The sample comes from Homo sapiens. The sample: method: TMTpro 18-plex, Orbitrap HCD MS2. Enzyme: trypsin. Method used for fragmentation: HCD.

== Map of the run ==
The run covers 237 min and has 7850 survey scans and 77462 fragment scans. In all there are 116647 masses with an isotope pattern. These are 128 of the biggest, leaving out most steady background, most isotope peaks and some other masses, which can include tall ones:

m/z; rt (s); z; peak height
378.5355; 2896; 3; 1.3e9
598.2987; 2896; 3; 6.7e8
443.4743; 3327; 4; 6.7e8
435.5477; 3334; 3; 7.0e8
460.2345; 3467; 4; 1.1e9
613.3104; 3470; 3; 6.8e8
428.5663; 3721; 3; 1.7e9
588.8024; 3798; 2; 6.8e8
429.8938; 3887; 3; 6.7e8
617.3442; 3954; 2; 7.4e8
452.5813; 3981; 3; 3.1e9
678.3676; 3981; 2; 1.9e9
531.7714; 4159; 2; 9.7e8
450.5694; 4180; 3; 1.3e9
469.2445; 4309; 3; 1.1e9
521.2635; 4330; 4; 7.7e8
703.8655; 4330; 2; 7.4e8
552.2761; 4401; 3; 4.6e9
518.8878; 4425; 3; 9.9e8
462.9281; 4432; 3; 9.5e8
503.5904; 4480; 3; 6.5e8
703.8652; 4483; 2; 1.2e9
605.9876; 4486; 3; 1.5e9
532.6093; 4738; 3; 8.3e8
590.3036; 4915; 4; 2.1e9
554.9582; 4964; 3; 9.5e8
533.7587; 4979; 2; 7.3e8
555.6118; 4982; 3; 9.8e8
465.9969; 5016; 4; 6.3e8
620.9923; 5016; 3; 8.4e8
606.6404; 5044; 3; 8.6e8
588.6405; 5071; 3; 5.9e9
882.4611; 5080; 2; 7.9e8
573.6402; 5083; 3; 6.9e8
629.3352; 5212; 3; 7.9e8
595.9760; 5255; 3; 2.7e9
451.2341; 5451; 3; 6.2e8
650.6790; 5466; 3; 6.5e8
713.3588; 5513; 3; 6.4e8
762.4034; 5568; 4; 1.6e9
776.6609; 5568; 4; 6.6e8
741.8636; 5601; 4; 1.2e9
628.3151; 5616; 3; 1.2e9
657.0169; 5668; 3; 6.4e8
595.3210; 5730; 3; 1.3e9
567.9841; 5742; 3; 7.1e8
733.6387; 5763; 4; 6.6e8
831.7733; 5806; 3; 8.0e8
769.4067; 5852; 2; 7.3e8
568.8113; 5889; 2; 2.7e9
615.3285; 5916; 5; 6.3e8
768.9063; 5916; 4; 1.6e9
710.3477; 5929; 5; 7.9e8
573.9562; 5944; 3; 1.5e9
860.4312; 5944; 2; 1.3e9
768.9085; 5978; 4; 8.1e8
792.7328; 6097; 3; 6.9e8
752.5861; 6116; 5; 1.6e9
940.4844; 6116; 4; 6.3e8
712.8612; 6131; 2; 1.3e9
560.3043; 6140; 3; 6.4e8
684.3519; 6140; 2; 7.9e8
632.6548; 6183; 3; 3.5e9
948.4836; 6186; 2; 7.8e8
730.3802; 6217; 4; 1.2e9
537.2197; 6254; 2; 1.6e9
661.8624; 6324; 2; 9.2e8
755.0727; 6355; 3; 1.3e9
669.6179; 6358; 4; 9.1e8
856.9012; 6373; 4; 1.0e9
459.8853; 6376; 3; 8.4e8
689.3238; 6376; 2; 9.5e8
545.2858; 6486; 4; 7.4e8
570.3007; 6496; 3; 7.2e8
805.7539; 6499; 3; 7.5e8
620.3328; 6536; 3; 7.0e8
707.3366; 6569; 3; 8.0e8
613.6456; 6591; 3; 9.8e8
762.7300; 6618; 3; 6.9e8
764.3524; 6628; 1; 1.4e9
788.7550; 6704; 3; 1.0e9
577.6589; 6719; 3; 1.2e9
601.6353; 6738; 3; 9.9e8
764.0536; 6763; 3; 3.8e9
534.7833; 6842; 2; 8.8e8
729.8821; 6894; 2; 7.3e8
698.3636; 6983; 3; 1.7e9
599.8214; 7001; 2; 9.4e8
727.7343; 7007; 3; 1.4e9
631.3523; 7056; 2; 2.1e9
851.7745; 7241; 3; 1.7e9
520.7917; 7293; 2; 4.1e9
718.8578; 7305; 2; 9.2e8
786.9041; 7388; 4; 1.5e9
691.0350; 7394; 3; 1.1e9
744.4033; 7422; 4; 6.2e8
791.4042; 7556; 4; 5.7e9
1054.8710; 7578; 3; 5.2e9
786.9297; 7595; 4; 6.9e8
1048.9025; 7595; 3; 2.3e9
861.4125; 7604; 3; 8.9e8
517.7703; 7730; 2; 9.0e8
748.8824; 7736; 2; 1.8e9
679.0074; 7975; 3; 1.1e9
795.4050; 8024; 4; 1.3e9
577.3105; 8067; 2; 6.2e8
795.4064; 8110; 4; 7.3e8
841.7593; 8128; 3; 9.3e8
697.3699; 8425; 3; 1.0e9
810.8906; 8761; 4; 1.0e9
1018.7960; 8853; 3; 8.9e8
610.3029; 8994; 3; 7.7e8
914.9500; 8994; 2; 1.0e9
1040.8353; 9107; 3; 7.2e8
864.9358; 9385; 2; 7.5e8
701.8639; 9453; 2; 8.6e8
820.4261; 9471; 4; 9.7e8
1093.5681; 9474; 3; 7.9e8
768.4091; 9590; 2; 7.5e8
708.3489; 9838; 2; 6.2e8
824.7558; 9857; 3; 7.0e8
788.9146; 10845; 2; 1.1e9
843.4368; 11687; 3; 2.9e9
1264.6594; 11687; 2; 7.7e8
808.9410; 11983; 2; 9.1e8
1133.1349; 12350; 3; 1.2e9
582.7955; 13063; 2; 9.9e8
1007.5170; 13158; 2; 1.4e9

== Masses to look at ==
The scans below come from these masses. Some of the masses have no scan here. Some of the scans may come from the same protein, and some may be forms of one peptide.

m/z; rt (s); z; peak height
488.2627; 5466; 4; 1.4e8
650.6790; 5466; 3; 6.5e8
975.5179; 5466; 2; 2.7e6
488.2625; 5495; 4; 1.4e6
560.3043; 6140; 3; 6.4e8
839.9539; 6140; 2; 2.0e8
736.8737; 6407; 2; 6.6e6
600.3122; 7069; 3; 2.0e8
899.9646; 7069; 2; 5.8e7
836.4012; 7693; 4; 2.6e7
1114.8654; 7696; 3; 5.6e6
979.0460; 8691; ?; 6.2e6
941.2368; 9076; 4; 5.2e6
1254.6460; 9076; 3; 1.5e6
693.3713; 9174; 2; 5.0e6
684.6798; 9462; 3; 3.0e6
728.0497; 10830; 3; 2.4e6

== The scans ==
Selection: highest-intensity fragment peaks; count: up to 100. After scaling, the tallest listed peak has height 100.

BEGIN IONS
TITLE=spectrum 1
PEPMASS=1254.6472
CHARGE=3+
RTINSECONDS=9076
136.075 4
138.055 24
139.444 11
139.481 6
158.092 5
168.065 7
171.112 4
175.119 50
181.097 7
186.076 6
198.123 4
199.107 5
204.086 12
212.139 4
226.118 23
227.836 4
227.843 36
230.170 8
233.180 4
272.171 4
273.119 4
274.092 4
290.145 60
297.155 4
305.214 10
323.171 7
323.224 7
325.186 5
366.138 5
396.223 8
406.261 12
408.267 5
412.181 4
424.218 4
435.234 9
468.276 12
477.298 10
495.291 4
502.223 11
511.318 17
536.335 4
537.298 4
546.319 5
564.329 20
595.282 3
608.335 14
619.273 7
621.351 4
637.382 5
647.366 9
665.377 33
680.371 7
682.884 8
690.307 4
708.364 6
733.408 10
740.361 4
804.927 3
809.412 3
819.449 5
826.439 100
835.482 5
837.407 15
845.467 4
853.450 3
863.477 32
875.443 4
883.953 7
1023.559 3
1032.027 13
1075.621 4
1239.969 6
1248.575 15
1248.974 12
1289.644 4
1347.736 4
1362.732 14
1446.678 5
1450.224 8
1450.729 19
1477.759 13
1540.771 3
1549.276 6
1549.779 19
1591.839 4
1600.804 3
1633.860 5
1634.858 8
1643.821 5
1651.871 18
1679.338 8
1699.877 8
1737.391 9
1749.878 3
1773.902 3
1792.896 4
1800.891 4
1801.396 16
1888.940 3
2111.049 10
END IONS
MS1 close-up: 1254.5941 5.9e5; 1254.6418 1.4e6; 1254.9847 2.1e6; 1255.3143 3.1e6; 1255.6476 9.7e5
Proposed peptide: [+304.2071]-TASTPTPPQTGGGLEPQAN[+0.9840]GETPQVAVIVRPDDR (fairly confident)
Protein: Eukaryotic translation initiation factor 4 gamma 1 (EIF4G1, Q04637)
Fragment ions:
m/z 158.092: y(1)-NH3
m/z 171.112: internal GL
m/z 175.119: y(1)
m/z 181.097: internal TP-H2O
m/z 198.123: internal PQ-CO
m/z 199.107: internal TP
m/z 226.118: internal PQ
m/z 273.119: y(2)-NH3
m/z 290.145: y(2)
m/z 297.155: internal PQA
m/z 305.214: tag ion
m/z 323.171: internal PPQ
m/z 325.186: internal PQV
m/z 396.223: internal PQVA
m/z 406.261: b(1)
m/z 412.181: internal PQAN[+0.9840]
m/z 424.218: internal TPPQ
m/z 477.298: b(2)
m/z 495.291: internal PQVAV
m/z 502.223: y(4)
m/z 536.335: a(3)
m/z 546.319: b(3)-H2O
m/z 564.329: b(3)
m/z 637.382: a(4)
m/z 647.366: b(4)-H2O
m/z 665.377: b(4)
m/z 682.884: y(12)++
m/z 733.408: y(13)++
m/z 740.361: y(6)-NH3
m/z 826.439: y(15)++
m/z 835.482: a(6)
m/z 845.467: b(6)-H2O
m/z 853.450: y(7)-NH3
m/z 863.477: b(6)
m/z 875.443: y(16)-NH3++
m/z 883.953: y(16)++
m/z 1023.559: y(9)-NH3
m/z 1032.027: y(19)++
m/z 1248.974: prec-NH3+++
m/z 1347.736: y(12)-NH3
m/z 1450.224: y(28)++
m/z 1450.729: y(28)++ isotope
m/z 1540.771: y(30)-NH3++
m/z 1549.276: y(30)++
m/z 1549.779: y(30)++ isotope
m/z 1633.860: y(15)-H2O
m/z 1634.858: y(15)-NH3
m/z 1651.871: y(15)
m/z 1699.877: b(15)
m/z 1749.878: y(16)-NH3
m/z 2111.049: b(19)

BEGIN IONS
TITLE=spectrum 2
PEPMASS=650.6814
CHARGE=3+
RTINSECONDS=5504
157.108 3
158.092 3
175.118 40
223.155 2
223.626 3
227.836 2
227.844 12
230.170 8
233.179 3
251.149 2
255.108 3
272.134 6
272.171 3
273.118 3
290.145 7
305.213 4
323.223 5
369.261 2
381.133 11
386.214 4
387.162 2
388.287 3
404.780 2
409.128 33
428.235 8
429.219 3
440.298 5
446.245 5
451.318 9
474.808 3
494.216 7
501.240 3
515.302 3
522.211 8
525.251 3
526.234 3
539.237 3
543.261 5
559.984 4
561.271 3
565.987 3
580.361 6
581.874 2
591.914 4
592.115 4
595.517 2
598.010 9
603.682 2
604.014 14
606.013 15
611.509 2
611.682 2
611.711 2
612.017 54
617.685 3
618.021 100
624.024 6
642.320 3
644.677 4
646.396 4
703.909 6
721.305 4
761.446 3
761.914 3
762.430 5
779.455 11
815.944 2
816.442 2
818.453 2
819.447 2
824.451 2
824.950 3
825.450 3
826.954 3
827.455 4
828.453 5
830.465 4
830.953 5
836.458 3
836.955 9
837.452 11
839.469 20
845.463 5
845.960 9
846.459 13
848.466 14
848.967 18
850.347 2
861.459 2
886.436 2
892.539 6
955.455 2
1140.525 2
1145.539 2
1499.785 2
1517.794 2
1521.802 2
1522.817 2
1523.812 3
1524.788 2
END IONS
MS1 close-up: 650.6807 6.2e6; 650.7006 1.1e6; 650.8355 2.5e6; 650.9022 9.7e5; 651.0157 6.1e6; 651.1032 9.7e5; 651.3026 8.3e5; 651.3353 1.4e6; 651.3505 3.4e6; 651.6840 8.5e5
Proposed peptide: [+304.2071]-K[+304.2071]AAS[+79.9663]LTEDRDR (leaning) or [+304.2071]-K[+304.2071]AASLT[+79.9663]EDRDR (doubtful)
Protein: Eukaryotic translation initiation factor 4 gamma 1 (EIF4G1, Q04637)
Fragment ions (first sequence):
m/z 157.108: y(1)-H2O
m/z 158.092: y(1)-NH3
m/z 175.118: y(1)
m/z 223.626: y(3)++
m/z 272.134: y(2)-H2O
m/z 273.118: y(2)-NH3
m/z 290.145: y(2)
m/z 305.213: tag ion
m/z 369.261: b(1)++
m/z 387.162: internal DRD
m/z 404.780: b(2)++
m/z 428.235: y(3)-H2O
m/z 429.219: y(3)-NH3
m/z 440.298: b(3)++
m/z 446.245: y(3)
m/z 474.808: b(4)-H3PO4++
m/z 543.261: y(4)-H2O
m/z 561.271: y(4)
m/z 581.874: b(6)-H3PO4++
m/z 618.021: prec-H3PO4+++
m/z 644.677: prec-H2O+++
m/z 646.396: b(7)-H3PO4++
m/z 703.909: b(8)-H3PO4++
m/z 830.953: b(9)++
m/z 839.469: b(10)-H3PO4++
m/z 886.436: y(7)-H2O

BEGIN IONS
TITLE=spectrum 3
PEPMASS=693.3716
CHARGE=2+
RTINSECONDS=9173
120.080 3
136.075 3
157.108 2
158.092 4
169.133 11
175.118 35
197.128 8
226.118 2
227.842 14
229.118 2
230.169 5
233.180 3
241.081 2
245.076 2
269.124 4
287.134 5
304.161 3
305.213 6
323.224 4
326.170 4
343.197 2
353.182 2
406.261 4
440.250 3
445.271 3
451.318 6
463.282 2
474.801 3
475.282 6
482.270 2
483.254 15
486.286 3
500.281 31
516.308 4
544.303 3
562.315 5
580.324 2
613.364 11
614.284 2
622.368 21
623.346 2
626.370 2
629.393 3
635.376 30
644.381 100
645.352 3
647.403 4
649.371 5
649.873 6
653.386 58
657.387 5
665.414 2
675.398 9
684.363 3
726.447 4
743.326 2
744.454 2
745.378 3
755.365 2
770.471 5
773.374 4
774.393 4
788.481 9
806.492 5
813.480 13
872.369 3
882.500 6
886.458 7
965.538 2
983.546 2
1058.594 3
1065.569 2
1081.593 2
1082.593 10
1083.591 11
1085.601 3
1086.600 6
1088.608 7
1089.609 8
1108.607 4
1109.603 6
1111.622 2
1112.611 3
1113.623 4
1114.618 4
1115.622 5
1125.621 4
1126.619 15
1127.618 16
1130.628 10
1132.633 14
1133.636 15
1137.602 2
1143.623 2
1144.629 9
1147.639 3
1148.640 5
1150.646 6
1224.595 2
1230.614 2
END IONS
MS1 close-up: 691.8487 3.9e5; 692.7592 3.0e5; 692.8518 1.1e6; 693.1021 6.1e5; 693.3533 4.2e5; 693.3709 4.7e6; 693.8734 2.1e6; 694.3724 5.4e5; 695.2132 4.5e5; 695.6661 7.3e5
Proposed peptide: [+304.2071]-TS[+79.9663]SIIPVER (fairly confident)
Protein: Receptor-type tyrosine-protein phosphatase zeta (PTPRZ1, P23471)
Fragment ions:
m/z 157.108: y(1)-H2O
m/z 158.092: y(1)-NH3
m/z 175.118: y(1)
m/z 287.134: y(2)-NH3
m/z 304.161: y(2)
m/z 305.213: tag ion
m/z 326.170: internal PVE
m/z 406.261: b(1)
m/z 475.282: b(2)-H3PO4
m/z 482.270: y(4)-H2O
m/z 483.254: y(4)-NH3
m/z 500.281: y(4)
m/z 562.315: b(3)-H3PO4
m/z 613.364: y(5)
m/z 644.381: prec-H3PO4++
m/z 675.398: b(4)-H3PO4
m/z 684.363: prec-H2O++
m/z 726.447: y(6)
m/z 745.378: a(4)
m/z 755.365: b(4)-H2O
m/z 773.374: b(4)
m/z 788.481: b(5)-H3PO4
m/z 813.480: y(7)
m/z 882.500: y(8)-H3PO4
m/z 886.458: b(5)

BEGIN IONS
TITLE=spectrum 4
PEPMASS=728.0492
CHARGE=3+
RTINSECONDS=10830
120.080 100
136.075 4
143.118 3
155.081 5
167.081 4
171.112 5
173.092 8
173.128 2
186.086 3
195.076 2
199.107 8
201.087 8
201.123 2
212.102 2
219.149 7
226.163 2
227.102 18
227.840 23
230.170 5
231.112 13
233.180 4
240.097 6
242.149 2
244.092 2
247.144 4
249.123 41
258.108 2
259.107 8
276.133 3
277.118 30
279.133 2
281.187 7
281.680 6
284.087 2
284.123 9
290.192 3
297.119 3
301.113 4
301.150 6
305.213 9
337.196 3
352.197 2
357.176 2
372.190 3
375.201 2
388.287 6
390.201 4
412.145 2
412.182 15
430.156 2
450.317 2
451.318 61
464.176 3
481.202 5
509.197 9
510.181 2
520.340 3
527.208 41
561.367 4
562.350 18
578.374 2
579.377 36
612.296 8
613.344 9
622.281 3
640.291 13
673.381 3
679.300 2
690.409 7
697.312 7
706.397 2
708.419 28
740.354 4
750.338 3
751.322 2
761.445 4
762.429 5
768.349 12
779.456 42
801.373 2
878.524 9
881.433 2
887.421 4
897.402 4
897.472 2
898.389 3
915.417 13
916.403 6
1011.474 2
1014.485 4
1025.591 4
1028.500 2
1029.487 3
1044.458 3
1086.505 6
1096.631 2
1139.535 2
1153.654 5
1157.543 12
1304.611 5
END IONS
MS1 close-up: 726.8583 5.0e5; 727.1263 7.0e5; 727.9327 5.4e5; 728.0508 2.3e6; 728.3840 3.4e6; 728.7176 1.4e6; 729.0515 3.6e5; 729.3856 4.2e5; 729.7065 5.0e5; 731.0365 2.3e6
Proposed peptide: EFLPEGQDIGAFVAEQK[+304.2071] (confident)
Protein: Eukaryotic translation initiation factor 4 gamma 1 (EIF4G1, Q04637)
Fragment ions:
m/z 120.080: imm. F
m/z 143.118: internal IG-CO
m/z 171.112: internal IG
m/z 173.092: internal AE-CO
m/z 186.086: internal GQ
m/z 199.107: internal PE-CO
m/z 201.087: internal AE
m/z 219.149: internal FV-CO
m/z 226.163: y(1)++
m/z 227.102: internal PE
m/z 240.097: internal EQ-H2O
m/z 242.149: internal IGA
m/z 244.092: internal QD
m/z 247.144: internal FV
m/z 249.123: a(2)
m/z 258.108: internal EQ
m/z 259.107: b(2)-H2O
m/z 276.133: internal GAF
m/z 277.118: b(2)
m/z 281.680: y(2)-NH3++
m/z 284.123: internal PEG
m/z 290.192: y(2)++
m/z 301.113: internal GQD
m/z 305.213: tag ion
m/z 357.176: internal QDI
m/z 372.190: b(3)-H2O
m/z 375.201: internal GAFV
m/z 390.201: b(3)
m/z 412.182: internal PEGQ
m/z 430.156: internal EGQD
m/z 451.318: y(1)
m/z 527.208: internal PEGQD
m/z 561.367: y(2)-H2O
m/z 562.350: y(2)-NH3
m/z 579.377: y(2)
m/z 640.291: internal PEGQDI
m/z 690.409: y(3)-H2O
m/z 708.419: y(3)
m/z 761.445: y(4)-H2O
m/z 762.429: y(4)-NH3
m/z 779.456: y(4)
m/z 801.373: b(7)
m/z 878.524: y(5)
m/z 898.389: b(8)-H2O
m/z 916.403: b(8)
m/z 1011.474: b(9)-H2O
m/z 1025.591: y(6)
m/z 1029.487: b(9)
m/z 1086.505: b(10)
m/z 1096.631: y(7)
m/z 1139.535: b(11)-H2O
m/z 1153.654: y(8)
m/z 1157.543: b(11)
m/z 1304.611: b(12)

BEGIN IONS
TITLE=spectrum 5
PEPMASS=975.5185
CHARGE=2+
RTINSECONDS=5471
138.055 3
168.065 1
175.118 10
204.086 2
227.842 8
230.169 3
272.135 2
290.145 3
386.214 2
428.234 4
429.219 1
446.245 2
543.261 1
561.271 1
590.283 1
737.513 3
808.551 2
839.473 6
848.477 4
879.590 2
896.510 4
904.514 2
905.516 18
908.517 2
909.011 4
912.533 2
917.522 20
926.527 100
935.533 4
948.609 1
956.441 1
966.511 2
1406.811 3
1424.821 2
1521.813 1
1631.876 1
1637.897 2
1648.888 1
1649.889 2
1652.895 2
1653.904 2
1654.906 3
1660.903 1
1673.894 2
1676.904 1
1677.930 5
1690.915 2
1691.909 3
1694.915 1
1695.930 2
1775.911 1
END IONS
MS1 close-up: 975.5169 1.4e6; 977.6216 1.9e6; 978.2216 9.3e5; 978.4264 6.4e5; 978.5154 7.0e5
Proposed peptide: [+304.2071]-K[+304.2071]AAS[+79.9663]LTEDRDR (fairly confident) or [+304.2071]-K[+304.2071]AASLT[+79.9663]EDRDR (doubtful)
Protein: Eukaryotic translation initiation factor 4 gamma 1 (EIF4G1, Q04637)
Fragment ions (first sequence):
m/z 175.118: y(1)
m/z 272.135: y(2)-H2O
m/z 290.145: y(2)
m/z 428.234: y(3)-H2O
m/z 429.219: y(3)-NH3
m/z 446.245: y(3)
m/z 543.261: y(4)-H2O
m/z 561.271: y(4)
m/z 737.513: b(1)
m/z 808.551: b(2)
m/z 839.473: b(10)-H3PO4++
m/z 879.590: b(3)
m/z 926.527: prec-H3PO4++
m/z 948.609: b(4)-H3PO4
m/z 966.511: prec-H2O++
m/z 1406.811: b(8)-H3PO4
m/z 1677.930: b(10)-H3PO4
m/z 1775.911: b(10)

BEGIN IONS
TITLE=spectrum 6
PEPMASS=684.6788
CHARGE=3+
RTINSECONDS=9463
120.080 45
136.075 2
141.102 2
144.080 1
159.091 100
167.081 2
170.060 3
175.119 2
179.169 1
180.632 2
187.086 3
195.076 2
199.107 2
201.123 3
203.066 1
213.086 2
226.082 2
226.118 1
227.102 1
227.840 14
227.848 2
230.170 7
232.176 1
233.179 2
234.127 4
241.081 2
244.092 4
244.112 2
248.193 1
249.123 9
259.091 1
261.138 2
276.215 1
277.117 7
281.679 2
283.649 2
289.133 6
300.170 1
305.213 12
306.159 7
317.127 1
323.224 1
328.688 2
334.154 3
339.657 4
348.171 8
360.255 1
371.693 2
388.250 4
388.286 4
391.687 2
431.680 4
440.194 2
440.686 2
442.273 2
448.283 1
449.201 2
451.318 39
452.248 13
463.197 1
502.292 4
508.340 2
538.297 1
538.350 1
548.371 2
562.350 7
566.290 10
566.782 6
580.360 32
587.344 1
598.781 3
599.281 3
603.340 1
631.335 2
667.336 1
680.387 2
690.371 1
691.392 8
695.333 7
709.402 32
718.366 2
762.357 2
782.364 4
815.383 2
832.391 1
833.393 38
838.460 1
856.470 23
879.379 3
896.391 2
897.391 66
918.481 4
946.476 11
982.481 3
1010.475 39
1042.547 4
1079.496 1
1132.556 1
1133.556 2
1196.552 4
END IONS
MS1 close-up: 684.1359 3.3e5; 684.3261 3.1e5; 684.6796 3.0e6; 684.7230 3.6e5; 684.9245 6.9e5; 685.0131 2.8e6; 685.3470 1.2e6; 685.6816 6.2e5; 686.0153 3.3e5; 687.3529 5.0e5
Proposed peptide: [+304.2071]-M[+15.9949]NESDIWFEEK[+304.2071] (confident)
Protein: Sorting nexin-1 (SNX1, Q13596)
Fragment ions:
m/z 120.080: imm. F
m/z 159.091: imm. W
m/z 203.066: internal SD
m/z 226.082: internal NE-H2O
m/z 241.081: internal EE-H2O
m/z 244.092: internal NE
m/z 249.123: internal FE-CO
m/z 259.091: internal EE
m/z 277.117: internal FE
m/z 281.679: y(2)-H2O++
m/z 300.170: internal IW
m/z 305.213: tag ion
m/z 306.159: internal WF-CO
m/z 334.154: internal WF
m/z 451.318: y(1)
m/z 452.248: b(1)
m/z 463.197: internal WFE
m/z 502.292: b(2)-CH4SO
m/z 538.297: a(2)
m/z 562.350: y(2)-H2O
m/z 566.290: b(2)
m/z 580.360: y(2)
m/z 631.335: b(3)-CH4SO
m/z 667.336: a(3)
m/z 691.392: y(3)-H2O
m/z 695.333: b(3)
m/z 709.402: y(3)
m/z 718.366: b(4)-CH4SO
m/z 782.364: b(4)
m/z 833.393: b(5)-CH4SO
m/z 838.460: y(4)-H2O
m/z 856.470: y(4)
m/z 879.379: b(5)-H2O
m/z 897.391: b(5)
m/z 946.476: b(6)-CH4SO
m/z 982.481: a(6)
m/z 1010.475: b(6)
m/z 1042.547: y(5)
m/z 1132.556: b(7)-CH4SO
m/z 1133.556: b(7)-CH4SO isotope
m/z 1196.552: b(7)

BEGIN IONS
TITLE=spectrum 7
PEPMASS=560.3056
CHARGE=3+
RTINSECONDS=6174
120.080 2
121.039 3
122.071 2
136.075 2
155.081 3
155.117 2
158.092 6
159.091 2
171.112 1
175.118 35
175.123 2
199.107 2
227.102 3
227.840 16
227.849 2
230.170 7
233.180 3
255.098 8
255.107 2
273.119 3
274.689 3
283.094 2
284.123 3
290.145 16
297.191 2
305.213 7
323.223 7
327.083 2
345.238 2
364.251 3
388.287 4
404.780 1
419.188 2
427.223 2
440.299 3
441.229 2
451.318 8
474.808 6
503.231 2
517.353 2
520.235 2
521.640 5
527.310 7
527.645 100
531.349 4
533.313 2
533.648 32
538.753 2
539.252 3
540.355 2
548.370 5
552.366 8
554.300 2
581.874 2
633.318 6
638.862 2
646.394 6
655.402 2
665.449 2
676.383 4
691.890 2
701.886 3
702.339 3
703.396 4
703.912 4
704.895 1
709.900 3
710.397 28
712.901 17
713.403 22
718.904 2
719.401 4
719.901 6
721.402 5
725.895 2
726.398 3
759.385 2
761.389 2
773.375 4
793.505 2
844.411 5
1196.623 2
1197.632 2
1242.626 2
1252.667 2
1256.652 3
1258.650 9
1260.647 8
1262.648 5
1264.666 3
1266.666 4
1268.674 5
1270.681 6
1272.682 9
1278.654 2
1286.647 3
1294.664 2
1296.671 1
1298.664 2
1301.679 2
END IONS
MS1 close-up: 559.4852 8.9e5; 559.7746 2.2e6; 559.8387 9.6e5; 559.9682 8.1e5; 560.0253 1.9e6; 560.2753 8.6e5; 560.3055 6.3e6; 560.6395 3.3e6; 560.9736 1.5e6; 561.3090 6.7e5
Proposed peptide: [+304.2071]-K[+304.2071]AAS[+79.9663]LTEDR (confident)
Protein: Eukaryotic translation initiation factor 4 gamma 1 (EIF4G1, Q04637)
Fragment ions:
m/z 158.092: y(1)-NH3
m/z 175.118: y(1)
m/z 273.119: y(2)-NH3
m/z 290.145: y(2)
m/z 305.213: tag ion
m/z 404.780: b(2)++
m/z 419.188: y(3)
m/z 440.299: b(3)++
m/z 474.808: b(4)-H3PO4++
m/z 520.235: y(4)
m/z 527.645: prec-H3PO4+++
m/z 531.349: b(5)-H3PO4++
m/z 554.300: prec-H2O+++
m/z 581.874: b(6)-H3PO4++
m/z 633.318: y(5)
m/z 646.394: b(7)-H3PO4++
m/z 702.339: y(6)-H3PO4
m/z 703.912: b(8)-H3PO4++
m/z 773.375: y(7)-H3PO4
m/z 844.411: y(8)-H3PO4

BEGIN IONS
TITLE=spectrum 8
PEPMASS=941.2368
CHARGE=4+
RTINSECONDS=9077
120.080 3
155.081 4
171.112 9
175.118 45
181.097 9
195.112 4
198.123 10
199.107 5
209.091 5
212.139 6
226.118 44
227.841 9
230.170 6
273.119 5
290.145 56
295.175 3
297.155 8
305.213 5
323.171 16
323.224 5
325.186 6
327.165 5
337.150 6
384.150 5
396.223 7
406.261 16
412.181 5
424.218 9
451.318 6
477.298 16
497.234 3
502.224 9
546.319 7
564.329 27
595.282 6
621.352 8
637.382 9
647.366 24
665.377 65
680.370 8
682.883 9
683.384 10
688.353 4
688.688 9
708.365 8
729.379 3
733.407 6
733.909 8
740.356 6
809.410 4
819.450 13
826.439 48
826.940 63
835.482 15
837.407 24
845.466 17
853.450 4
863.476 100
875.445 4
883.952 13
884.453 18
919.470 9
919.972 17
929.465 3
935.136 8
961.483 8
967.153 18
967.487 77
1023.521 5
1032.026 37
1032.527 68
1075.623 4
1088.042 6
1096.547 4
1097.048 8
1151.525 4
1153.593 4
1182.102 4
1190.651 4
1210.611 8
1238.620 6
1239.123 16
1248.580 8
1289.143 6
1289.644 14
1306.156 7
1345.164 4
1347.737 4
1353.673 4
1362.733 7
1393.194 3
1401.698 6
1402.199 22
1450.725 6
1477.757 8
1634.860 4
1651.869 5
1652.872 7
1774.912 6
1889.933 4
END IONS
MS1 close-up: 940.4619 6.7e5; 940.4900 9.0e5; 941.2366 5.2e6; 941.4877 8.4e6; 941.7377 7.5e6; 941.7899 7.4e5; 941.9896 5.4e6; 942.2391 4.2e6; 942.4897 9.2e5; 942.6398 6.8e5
Same neutral mass as scan 1, in a different charge state and at about the same time. Recurring here: that scan's y(2), y(4), y(12)++, y(13)++, y(15), y(15)++, y(16)++ and y(19)++.
Proposed peptide: [+304.2071]-TASTPTPPQTGGGLEPQAN[+0.9840]GETPQVAVIVRPDDR (confident)
Protein: Eukaryotic translation initiation factor 4 gamma 1 (EIF4G1, Q04637)
Fragment ions:
m/z 171.112: internal GL
m/z 175.118: y(1)
m/z 181.097: internal TP-H2O
m/z 195.112: internal PP
m/z 198.123: internal PQ-CO
m/z 199.107: internal TP
m/z 226.118: internal PQ
m/z 273.119: y(2)-NH3
m/z 290.145: y(2)
m/z 297.155: internal PQA
m/z 305.213: tag ion
m/z 323.171: internal PPQ
m/z 325.186: internal PQV
m/z 327.165: internal PQT
m/z 396.223: internal PQVA
m/z 406.261: b(1)
m/z 412.181: internal PQAN[+0.9840]
m/z 424.218: internal TPPQ
m/z 477.298: b(2)
m/z 502.224: y(4)
m/z 546.319: b(3)-H2O
m/z 564.329: b(3)
m/z 637.382: a(4)
m/z 647.366: b(4)-H2O
m/z 665.377: b(4)
m/z 682.883: y(12)++
m/z 683.384: y(12)++ isotope
m/z 688.353: y(19)+++
m/z 688.688: y(19)+++ isotope
m/z 733.407: y(13)++
m/z 733.909: y(13)++ isotope
m/z 826.439: y(15)++
m/z 826.940: y(15)++ isotope
m/z 835.482: a(6)
m/z 845.466: b(6)-H2O
m/z 853.450: y(7)-NH3
m/z 863.476: b(6)
m/z 875.445: y(16)-NH3++
m/z 883.952: y(16)++
m/z 884.453: y(16)++ isotope
m/z 919.470: y(17)++
m/z 919.972: y(17)++ isotope
m/z 967.153: y(28)+++
m/z 1023.521: y(19)-NH3++
m/z 1032.026: y(19)++
m/z 1032.527: y(19)++ isotope
m/z 1088.042: y(20)-NH3++
m/z 1096.547: y(20)++
m/z 1097.048: y(20)++ isotope
m/z 1238.620: y(24)++
m/z 1239.123: y(24)++ isotope
m/z 1289.143: y(25)++
m/z 1289.644: y(25)++ isotope
m/z 1347.737: y(12)-NH3
m/z 1393.194: y(27)-NH3++
m/z 1401.698: y(27)++
m/z 1651.869: y(15)
m/z 1652.872: y(15) isotope

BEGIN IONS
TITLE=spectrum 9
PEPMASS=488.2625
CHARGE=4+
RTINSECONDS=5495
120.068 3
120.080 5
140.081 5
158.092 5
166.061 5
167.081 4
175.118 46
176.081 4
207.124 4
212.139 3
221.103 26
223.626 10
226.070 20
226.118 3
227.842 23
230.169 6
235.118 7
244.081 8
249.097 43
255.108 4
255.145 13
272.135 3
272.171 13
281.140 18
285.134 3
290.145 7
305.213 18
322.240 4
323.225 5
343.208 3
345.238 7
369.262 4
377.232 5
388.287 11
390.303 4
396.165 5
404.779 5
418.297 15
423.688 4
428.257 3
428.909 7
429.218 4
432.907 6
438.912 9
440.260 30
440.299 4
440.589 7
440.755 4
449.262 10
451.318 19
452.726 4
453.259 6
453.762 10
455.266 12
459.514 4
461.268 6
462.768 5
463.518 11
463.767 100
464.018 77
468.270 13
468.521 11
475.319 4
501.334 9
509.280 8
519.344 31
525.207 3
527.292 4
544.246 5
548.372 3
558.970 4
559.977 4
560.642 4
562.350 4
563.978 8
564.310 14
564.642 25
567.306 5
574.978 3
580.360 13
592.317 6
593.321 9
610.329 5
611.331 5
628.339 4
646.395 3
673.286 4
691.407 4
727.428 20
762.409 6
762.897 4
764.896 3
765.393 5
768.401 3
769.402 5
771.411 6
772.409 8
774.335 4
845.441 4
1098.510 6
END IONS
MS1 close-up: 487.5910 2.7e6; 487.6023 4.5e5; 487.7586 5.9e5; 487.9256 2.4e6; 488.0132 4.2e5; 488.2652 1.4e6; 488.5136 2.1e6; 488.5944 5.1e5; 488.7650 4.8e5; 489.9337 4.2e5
Compared with scan 7, the neutral mass is about 271.13 Da heavier. The peaks in common include scan 7's b(2)++, b(3)++, y(1) and y(2).
Proposed peptide: [+304.2071]-K[+304.2071]AAS[+79.9663]LTEDRDR (confident)
Protein: Eukaryotic translation initiation factor 4 gamma 1 (EIF4G1, Q04637)
Fragment ions:
m/z 158.092: y(1)-NH3
m/z 175.118: y(1)
m/z 223.626: y(3)++
m/z 272.135: y(2)-H2O
m/z 281.140: y(4)++
m/z 290.145: y(2)
m/z 305.213: tag ion
m/z 369.262: b(1)++
m/z 404.779: b(2)++
m/z 429.218: y(3)-NH3
m/z 440.299: b(3)++
m/z 452.726: y(7)++
m/z 463.767: prec-H3PO4++++
m/z 464.018: prec-H3PO4++++ isotope
m/z 544.246: y(4)-NH3
m/z 646.395: b(7)-H3PO4++
m/z 673.286: y(5)-NH3
m/z 774.335: y(6)-NH3

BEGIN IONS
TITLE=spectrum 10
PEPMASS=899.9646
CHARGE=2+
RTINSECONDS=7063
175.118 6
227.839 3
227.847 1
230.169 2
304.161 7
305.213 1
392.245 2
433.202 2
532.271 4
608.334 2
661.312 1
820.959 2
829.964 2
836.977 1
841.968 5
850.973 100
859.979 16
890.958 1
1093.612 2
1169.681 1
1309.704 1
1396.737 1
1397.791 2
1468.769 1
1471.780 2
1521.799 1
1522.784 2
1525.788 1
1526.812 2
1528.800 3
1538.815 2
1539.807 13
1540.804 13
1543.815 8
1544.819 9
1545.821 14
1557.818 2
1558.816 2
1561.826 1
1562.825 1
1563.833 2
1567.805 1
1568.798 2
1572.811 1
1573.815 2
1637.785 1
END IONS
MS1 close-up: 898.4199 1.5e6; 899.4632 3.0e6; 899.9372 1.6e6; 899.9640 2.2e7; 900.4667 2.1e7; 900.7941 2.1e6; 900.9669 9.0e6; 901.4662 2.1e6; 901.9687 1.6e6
Proposed peptide: [+304.2071]-SFS[+79.9663]K[+304.2071]EVEER (confident)
Protein: Eukaryotic translation initiation factor 4 gamma 1 (EIF4G1, Q04637)
Fragment ions:
m/z 175.118: y(1)
m/z 304.161: y(2)
m/z 305.213: tag ion
m/z 392.245: b(1)
m/z 433.202: y(3)
m/z 532.271: y(4)
m/z 608.334: b(3)-H3PO4
m/z 661.312: y(5)
m/z 850.973: prec-H3PO4++
m/z 890.958: prec-H2O++
m/z 1093.612: y(6)
m/z 1169.681: b(5)-H3PO4
m/z 1309.704: y(8)-H3PO4
m/z 1397.791: b(7)-H3PO4

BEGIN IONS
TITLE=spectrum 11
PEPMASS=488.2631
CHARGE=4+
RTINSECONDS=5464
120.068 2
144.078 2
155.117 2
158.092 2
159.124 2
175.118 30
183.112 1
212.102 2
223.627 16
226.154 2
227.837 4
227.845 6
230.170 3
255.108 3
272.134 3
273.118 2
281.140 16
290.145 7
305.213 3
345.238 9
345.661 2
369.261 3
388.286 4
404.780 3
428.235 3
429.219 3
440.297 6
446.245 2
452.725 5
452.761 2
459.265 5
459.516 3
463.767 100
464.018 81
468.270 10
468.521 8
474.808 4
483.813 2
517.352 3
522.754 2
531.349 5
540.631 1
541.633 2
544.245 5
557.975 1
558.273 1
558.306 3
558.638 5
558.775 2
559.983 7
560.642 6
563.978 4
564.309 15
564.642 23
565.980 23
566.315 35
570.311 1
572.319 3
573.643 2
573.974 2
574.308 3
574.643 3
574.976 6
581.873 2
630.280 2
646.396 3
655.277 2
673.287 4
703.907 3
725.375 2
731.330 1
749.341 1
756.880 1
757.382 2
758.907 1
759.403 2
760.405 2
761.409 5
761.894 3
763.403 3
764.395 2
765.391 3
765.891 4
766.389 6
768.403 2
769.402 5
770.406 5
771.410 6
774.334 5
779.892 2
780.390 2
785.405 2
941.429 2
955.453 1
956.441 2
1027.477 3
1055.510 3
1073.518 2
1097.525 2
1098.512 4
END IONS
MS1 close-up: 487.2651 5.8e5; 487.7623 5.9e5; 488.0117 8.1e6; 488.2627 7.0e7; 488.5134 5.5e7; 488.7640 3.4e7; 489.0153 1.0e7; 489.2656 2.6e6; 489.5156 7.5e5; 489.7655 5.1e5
Same neutral mass as scan 5, in a different charge state and at about the same time. Shared peaks include scan 5's y(1), y(2) and y(3).
Proposed peptide: [+304.2071]-K[+304.2071]AAS[+79.9663]LTEDRDR (confident)
Protein: Eukaryotic translation initiation factor 4 gamma 1 (EIF4G1, Q04637)
Fragment ions:
m/z 158.092: y(1)-NH3
m/z 175.118: y(1)
m/z 223.627: y(3)++
m/z 272.134: y(2)-H2O
m/z 273.118: y(2)-NH3
m/z 281.140: y(4)++
m/z 290.145: y(2)
m/z 305.213: tag ion
m/z 345.661: y(5)++
m/z 369.261: b(1)++
m/z 404.780: b(2)++
m/z 428.235: y(3)-H2O
m/z 429.219: y(3)-NH3
m/z 440.297: b(3)++
m/z 446.245: y(3)
m/z 452.725: y(7)++
m/z 463.767: prec-H3PO4++++
m/z 464.018: prec-H3PO4++++ isotope
m/z 474.808: b(4)-H3PO4++
m/z 522.754: y(9)-H3PO4++
m/z 531.349: b(5)-H3PO4++
m/z 544.245: y(4)-NH3
m/z 558.273: y(10)-H3PO4++
m/z 558.775: y(10)-H3PO4++ isotope
m/z 581.873: b(6)-H3PO4++
m/z 646.396: b(7)-H3PO4++
m/z 673.287: y(5)-NH3
m/z 703.907: b(8)-H3PO4++
m/z 774.334: y(6)-NH3

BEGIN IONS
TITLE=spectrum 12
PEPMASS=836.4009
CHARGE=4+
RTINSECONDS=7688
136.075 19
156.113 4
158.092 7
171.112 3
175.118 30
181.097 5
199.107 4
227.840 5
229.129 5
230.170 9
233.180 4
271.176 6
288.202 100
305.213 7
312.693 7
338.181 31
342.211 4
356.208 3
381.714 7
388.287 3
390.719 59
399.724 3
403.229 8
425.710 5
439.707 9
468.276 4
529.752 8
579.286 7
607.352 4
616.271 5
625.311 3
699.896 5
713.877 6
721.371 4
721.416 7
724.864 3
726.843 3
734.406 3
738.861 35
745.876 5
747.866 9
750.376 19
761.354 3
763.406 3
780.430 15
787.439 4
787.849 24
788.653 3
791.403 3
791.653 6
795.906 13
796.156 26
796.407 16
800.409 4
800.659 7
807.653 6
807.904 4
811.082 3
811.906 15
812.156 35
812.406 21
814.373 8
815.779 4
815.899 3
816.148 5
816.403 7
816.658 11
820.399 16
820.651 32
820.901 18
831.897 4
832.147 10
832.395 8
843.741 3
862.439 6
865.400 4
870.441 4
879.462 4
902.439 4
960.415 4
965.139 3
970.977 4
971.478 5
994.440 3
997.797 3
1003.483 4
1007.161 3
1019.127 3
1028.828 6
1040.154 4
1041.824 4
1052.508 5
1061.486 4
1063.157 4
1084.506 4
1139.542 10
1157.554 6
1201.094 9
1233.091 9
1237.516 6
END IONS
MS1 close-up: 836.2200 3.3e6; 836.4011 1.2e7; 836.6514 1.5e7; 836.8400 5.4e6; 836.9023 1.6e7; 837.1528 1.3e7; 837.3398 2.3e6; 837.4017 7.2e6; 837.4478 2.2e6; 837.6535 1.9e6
Proposed peptide: [+304.2071]-YRSS[+79.9663]PTVYNSPTDK[+304.2071]EDYM[+15.9949]TDLR (fairly confident)
Protein: Transmembrane protein 209 (TMEM209, Q96SK2)
Fragment ions:
m/z 136.075: imm. Y
m/z 158.092: y(1)-NH3
m/z 175.118: y(1)
m/z 271.176: y(2)-NH3
m/z 288.202: y(2)
m/z 305.213: tag ion
m/z 312.693: b(2)++
m/z 356.208: b(3)++
m/z 390.719: b(4)-H3PO4++
m/z 403.229: y(3)
m/z 439.707: b(4)++
m/z 468.276: b(1)
m/z 529.752: b(6)-H2O++
m/z 579.286: b(7)-H2O++
m/z 607.352: b(2)-NH3
m/z 713.877: y(9)-CH4SO++
m/z 721.371: b(10)-H3PO4++
m/z 726.843: b(9)++
m/z 745.876: y(9)++
m/z 750.376: y(6)-CH4SO
m/z 761.354: b(10)-H2O++
m/z 780.430: b(4)-H3PO4
m/z 811.906: prec-H3PO4++++
m/z 812.156: prec-H3PO4++++ isotope
m/z 812.406: prec-H3PO4++++ 2nd isotope
m/z 814.373: y(6)
m/z 820.399: prec-CH4SO++++
m/z 820.651: prec-CH4SO++++ isotope
m/z 820.901: prec-CH4SO++++ 2nd isotope
m/z 831.897: prec-H2O++++
m/z 832.147: prec-NH3++++
m/z 832.395: prec-NH3++++ isotope
m/z 843.741: b(16)+++
m/z 865.400: y(7)-CH4SO
m/z 870.441: y(12)-CH4SO++
m/z 902.439: y(12)++
m/z 994.440: y(8)-CH4SO
m/z 1019.127: b(20)+++
m/z 1052.508: y(15)-CH4SO++
m/z 1084.506: y(15)++
m/z 1157.554: b(7)-H2O
m/z 1201.094: y(18)-CH4SO++
m/z 1233.091: y(18)++

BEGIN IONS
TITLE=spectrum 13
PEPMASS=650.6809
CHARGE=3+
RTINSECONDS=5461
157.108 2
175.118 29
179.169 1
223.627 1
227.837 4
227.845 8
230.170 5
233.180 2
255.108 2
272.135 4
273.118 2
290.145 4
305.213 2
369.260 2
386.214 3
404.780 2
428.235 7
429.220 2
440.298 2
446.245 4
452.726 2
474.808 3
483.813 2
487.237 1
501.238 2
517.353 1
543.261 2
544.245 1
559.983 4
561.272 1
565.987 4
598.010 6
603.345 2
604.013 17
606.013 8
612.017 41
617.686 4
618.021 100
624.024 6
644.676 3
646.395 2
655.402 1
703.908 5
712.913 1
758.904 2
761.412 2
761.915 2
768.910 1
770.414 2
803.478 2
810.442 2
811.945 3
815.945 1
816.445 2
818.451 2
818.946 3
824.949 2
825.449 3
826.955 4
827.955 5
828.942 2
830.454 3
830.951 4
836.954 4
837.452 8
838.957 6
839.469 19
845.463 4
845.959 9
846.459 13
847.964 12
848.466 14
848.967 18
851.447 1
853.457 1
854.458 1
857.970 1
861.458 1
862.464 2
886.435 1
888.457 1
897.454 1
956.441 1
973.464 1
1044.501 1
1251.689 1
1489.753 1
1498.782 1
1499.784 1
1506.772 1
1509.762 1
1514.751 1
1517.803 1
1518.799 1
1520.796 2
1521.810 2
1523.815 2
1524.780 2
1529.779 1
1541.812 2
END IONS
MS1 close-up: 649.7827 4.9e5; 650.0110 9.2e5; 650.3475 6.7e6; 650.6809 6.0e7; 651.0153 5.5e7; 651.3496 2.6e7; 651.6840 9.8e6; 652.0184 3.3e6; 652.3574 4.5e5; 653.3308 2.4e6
Same neutral mass as scan 9, in a different charge state. The peaks in common include that scan's b(1)++, b(2)++, b(3)++, y(1), y(2), y(3)++ and y(7)++.
Proposed peptide: [+304.2071]-K[+304.2071]AAS[+79.9663]LTEDRDR (leaning) or [+304.2071]-K[+304.2071]AASLT[+79.9663]EDRDR (doubtful)
Protein: Eukaryotic translation initiation factor 4 gamma 1 (EIF4G1, Q04637)
Fragment ions (first sequence):
m/z 157.108: y(1)-H2O
m/z 175.118: y(1)
m/z 223.627: y(3)++
m/z 272.135: y(2)-H2O
m/z 273.118: y(2)-NH3
m/z 290.145: y(2)
m/z 305.213: tag ion
m/z 369.260: b(1)++
m/z 404.780: b(2)++
m/z 428.235: y(3)-H2O
m/z 429.220: y(3)-NH3
m/z 440.298: b(3)++
m/z 446.245: y(3)
m/z 452.726: y(7)++
m/z 474.808: b(4)-H3PO4++
m/z 487.237: y(8)-H3PO4++
m/z 543.261: y(4)-H2O
m/z 544.245: y(4)-NH3
m/z 561.272: y(4)
m/z 618.021: prec-H3PO4+++
m/z 644.676: prec-H2O+++
m/z 646.395: b(7)-H3PO4++
m/z 703.908: b(8)-H3PO4++
m/z 830.951: b(9)++
m/z 839.469: b(10)-H3PO4++
m/z 886.435: y(7)-H2O
m/z 888.457: b(10)++
m/z 973.464: y(8)-H3PO4
m/z 1044.501: y(9)-H3PO4

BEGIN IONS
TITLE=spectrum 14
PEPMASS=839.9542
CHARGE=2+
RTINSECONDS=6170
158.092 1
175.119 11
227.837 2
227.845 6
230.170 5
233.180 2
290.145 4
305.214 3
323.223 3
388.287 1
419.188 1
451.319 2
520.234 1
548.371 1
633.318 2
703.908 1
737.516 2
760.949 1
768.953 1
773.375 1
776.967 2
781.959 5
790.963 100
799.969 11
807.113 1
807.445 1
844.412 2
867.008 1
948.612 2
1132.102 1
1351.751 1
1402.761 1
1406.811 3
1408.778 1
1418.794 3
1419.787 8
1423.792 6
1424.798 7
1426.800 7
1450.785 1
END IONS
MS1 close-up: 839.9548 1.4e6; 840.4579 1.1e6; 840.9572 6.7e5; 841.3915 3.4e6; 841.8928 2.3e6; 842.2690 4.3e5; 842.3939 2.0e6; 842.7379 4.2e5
The same neutral mass as scan 7, in a different charge state and at about the same time. The peaks in common include that scan's y(1), y(2), y(3), y(4) and y(5).
Proposed peptide: [+304.2071]-K[+304.2071]AAS[+79.9663]LTEDR (confident)
Protein: Eukaryotic translation initiation factor 4 gamma 1 (EIF4G1, Q04637)
Fragment ions:
m/z 158.092: y(1)-NH3
m/z 175.119: y(1)
m/z 290.145: y(2)
m/z 305.214: tag ion
m/z 419.188: y(3)
m/z 520.234: y(4)
m/z 633.318: y(5)
m/z 703.908: b(8)-H3PO4++
m/z 737.516: b(1)
m/z 773.375: y(7)-H3PO4
m/z 790.963: prec-H3PO4++
m/z 844.412: y(8)-H3PO4
m/z 948.612: b(4)-H3PO4
m/z 1406.811: b(8)-H3PO4

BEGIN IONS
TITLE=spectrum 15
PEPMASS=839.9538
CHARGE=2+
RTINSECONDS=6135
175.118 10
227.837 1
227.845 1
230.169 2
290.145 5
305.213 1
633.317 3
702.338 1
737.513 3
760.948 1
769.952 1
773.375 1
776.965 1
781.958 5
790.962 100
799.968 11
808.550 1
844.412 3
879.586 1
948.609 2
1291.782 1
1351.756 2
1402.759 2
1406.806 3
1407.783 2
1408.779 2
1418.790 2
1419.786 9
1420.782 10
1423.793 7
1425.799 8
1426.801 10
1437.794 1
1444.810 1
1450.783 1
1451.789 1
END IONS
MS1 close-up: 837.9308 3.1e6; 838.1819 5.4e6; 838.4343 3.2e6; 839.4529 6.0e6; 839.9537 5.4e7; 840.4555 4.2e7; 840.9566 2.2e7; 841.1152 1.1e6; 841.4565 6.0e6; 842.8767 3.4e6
Same precursor as scan 14. The peaks in common include scan 14's b(1), y(1), y(2) and y(5).
Proposed peptide: [+304.2071]-K[+304.2071]AAS[+79.9663]LTEDR (confident)
Protein: Eukaryotic translation initiation factor 4 gamma 1 (EIF4G1, Q04637)
Fragment ions:
m/z 175.118: y(1)
m/z 290.145: y(2)
m/z 305.213: tag ion
m/z 633.317: y(5)
m/z 702.338: y(6)-H3PO4
m/z 737.513: b(1)
m/z 773.375: y(7)-H3PO4
m/z 790.962: prec-H3PO4++
m/z 808.550: b(2)
m/z 844.412: y(8)-H3PO4
m/z 879.586: b(3)
m/z 948.609: b(4)-H3PO4
m/z 1291.782: b(7)-H3PO4
m/z 1406.806: b(8)-H3PO4

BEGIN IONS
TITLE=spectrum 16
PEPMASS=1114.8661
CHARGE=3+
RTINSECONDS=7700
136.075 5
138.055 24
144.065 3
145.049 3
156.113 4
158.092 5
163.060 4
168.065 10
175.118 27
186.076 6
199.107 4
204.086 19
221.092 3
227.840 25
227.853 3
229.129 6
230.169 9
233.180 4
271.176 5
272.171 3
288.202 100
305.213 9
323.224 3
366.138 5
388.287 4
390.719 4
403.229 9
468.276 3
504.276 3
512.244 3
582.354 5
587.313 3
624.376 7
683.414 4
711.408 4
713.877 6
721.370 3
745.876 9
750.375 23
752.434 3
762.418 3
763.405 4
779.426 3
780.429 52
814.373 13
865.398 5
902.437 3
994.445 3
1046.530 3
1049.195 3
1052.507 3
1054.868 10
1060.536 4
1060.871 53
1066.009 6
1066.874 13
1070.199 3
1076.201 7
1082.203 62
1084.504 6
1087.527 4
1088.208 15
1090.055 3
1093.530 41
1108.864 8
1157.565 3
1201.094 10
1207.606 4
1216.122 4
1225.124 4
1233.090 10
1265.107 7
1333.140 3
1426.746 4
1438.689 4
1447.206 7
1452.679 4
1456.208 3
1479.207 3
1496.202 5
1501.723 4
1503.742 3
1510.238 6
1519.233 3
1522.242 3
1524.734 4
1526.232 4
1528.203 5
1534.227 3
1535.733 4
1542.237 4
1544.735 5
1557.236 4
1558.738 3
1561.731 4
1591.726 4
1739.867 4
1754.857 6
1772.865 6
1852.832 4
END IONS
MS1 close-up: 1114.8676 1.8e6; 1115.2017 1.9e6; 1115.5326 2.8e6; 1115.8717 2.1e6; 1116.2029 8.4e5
Same neutral mass as scan 12, at another charge and at about the same time. Recurring here: that scan's y(1), y(2), y(3), y(6), y(9)++, y(12)++, y(15)++ and y(18)++.
Proposed peptide: [+304.2071]-YRSS[+79.9663]PTVYNSPTDK[+304.2071]EDYM[+15.9949]TDLR (confident)
Protein: Transmembrane protein 209 (TMEM209, Q96SK2)
Fragment ions:
m/z 136.075: imm. Y
m/z 158.092: y(1)-NH3
m/z 175.118: y(1)
m/z 199.107: internal PT
m/z 271.176: y(2)-NH3
m/z 288.202: y(2)
m/z 305.213: tag ion
m/z 390.719: b(4)-H3PO4++
m/z 403.229: y(3)
m/z 468.276: b(1)
m/z 504.276: y(4)
m/z 587.313: y(5)-CH4SO
m/z 624.376: b(2)
m/z 683.414: a(3)
m/z 711.408: b(3)
m/z 713.877: y(9)-CH4SO++
m/z 721.370: b(10)-H3PO4++
m/z 745.876: y(9)++
m/z 750.375: y(6)-CH4SO
m/z 780.429: b(4)-H3PO4
m/z 814.373: y(6)
m/z 865.398: y(7)-CH4SO
m/z 902.437: y(12)++
m/z 994.445: y(8)-CH4SO
m/z 1052.507: y(15)-CH4SO++
m/z 1082.203: prec-H3PO4+++
m/z 1084.504: y(15)++
m/z 1093.530: prec-CH4SO+++
m/z 1108.864: prec-H2O+++
m/z 1157.565: b(7)-H2O
m/z 1201.094: y(18)-CH4SO++
m/z 1216.122: b(16)-H3PO4++
m/z 1233.090: y(18)++
m/z 1265.107: b(16)++
m/z 1426.746: y(9)-CH4SO
m/z 1452.679: b(9)
m/z 1479.207: b(20)-H3PO4++
m/z 1528.203: b(20)++
m/z 1535.733: b(21)-H3PO4++
m/z 1739.867: y(12)-CH4SO
m/z 1754.857: b(13)-H3PO4
m/z 1852.832: b(13)

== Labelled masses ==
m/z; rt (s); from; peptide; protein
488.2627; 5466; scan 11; [+304.2071]-K[+304.2071]AAS[+79.9663]LTEDRDR; EIF4G1
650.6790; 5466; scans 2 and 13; [+304.2071]-K[+304.2071]AAS[+79.9663]LTEDRDR (site uncertain); EIF4G1
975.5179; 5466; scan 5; [+304.2071]-K[+304.2071]AAS[+79.9663]LTEDRDR (site uncertain); EIF4G1
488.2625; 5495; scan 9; [+304.2071]-K[+304.2071]AAS[+79.9663]LTEDRDR; EIF4G1
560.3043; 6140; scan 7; [+304.2071]-K[+304.2071]AAS[+79.9663]LTEDR; EIF4G1
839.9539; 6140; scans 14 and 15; [+304.2071]-K[+304.2071]AAS[+79.9663]LTEDR; EIF4G1
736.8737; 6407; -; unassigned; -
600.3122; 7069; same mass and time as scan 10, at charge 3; [+304.2071]-SFS[+79.9663]K[+304.2071]EVEER; EIF4G1
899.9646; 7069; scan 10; [+304.2071]-SFS[+79.9663]K[+304.2071]EVEER; EIF4G1
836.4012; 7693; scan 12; [+304.2071]-YRSS[+79.9663]PTVYNSPTDK[+304.2071]EDYM[+15.9949]TDLR; TMEM209
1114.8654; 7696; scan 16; [+304.2071]-YRSS[+79.9663]PTVYNSPTDK[+304.2071]EDYM[+15.9949]TDLR; TMEM209
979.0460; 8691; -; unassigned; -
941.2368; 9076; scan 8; [+304.2071]-TASTPTPPQTGGGLEPQAN[+0.9840]GETPQVAVIVRPDDR; EIF4G1
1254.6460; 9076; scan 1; [+304.2071]-TASTPTPPQTGGGLEPQAN[+0.9840]GETPQVAVIVRPDDR; EIF4G1
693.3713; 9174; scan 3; [+304.2071]-TS[+79.9663]SIIPVER; PTPRZ1
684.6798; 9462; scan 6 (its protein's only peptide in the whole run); [+304.2071]-M[+15.9949]NESDIWFEEK[+304.2071]; SNX1 (rests on one peptide)
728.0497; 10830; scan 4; EFLPEGQDIGAFVAEQK[+304.2071]; EIF4G1

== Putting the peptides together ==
- Scans 1, 2, 4, 5, 7, 8, 9, 10, 11, 13, 14 and 15: 5 peptides of Eukaryotic translation initiation factor 4 gamma 1 (EIF4G1, Q04637). These scans cover residues 202-235, 1185-1193, 1206-1216 and 1405-1421 of its 1599 residues.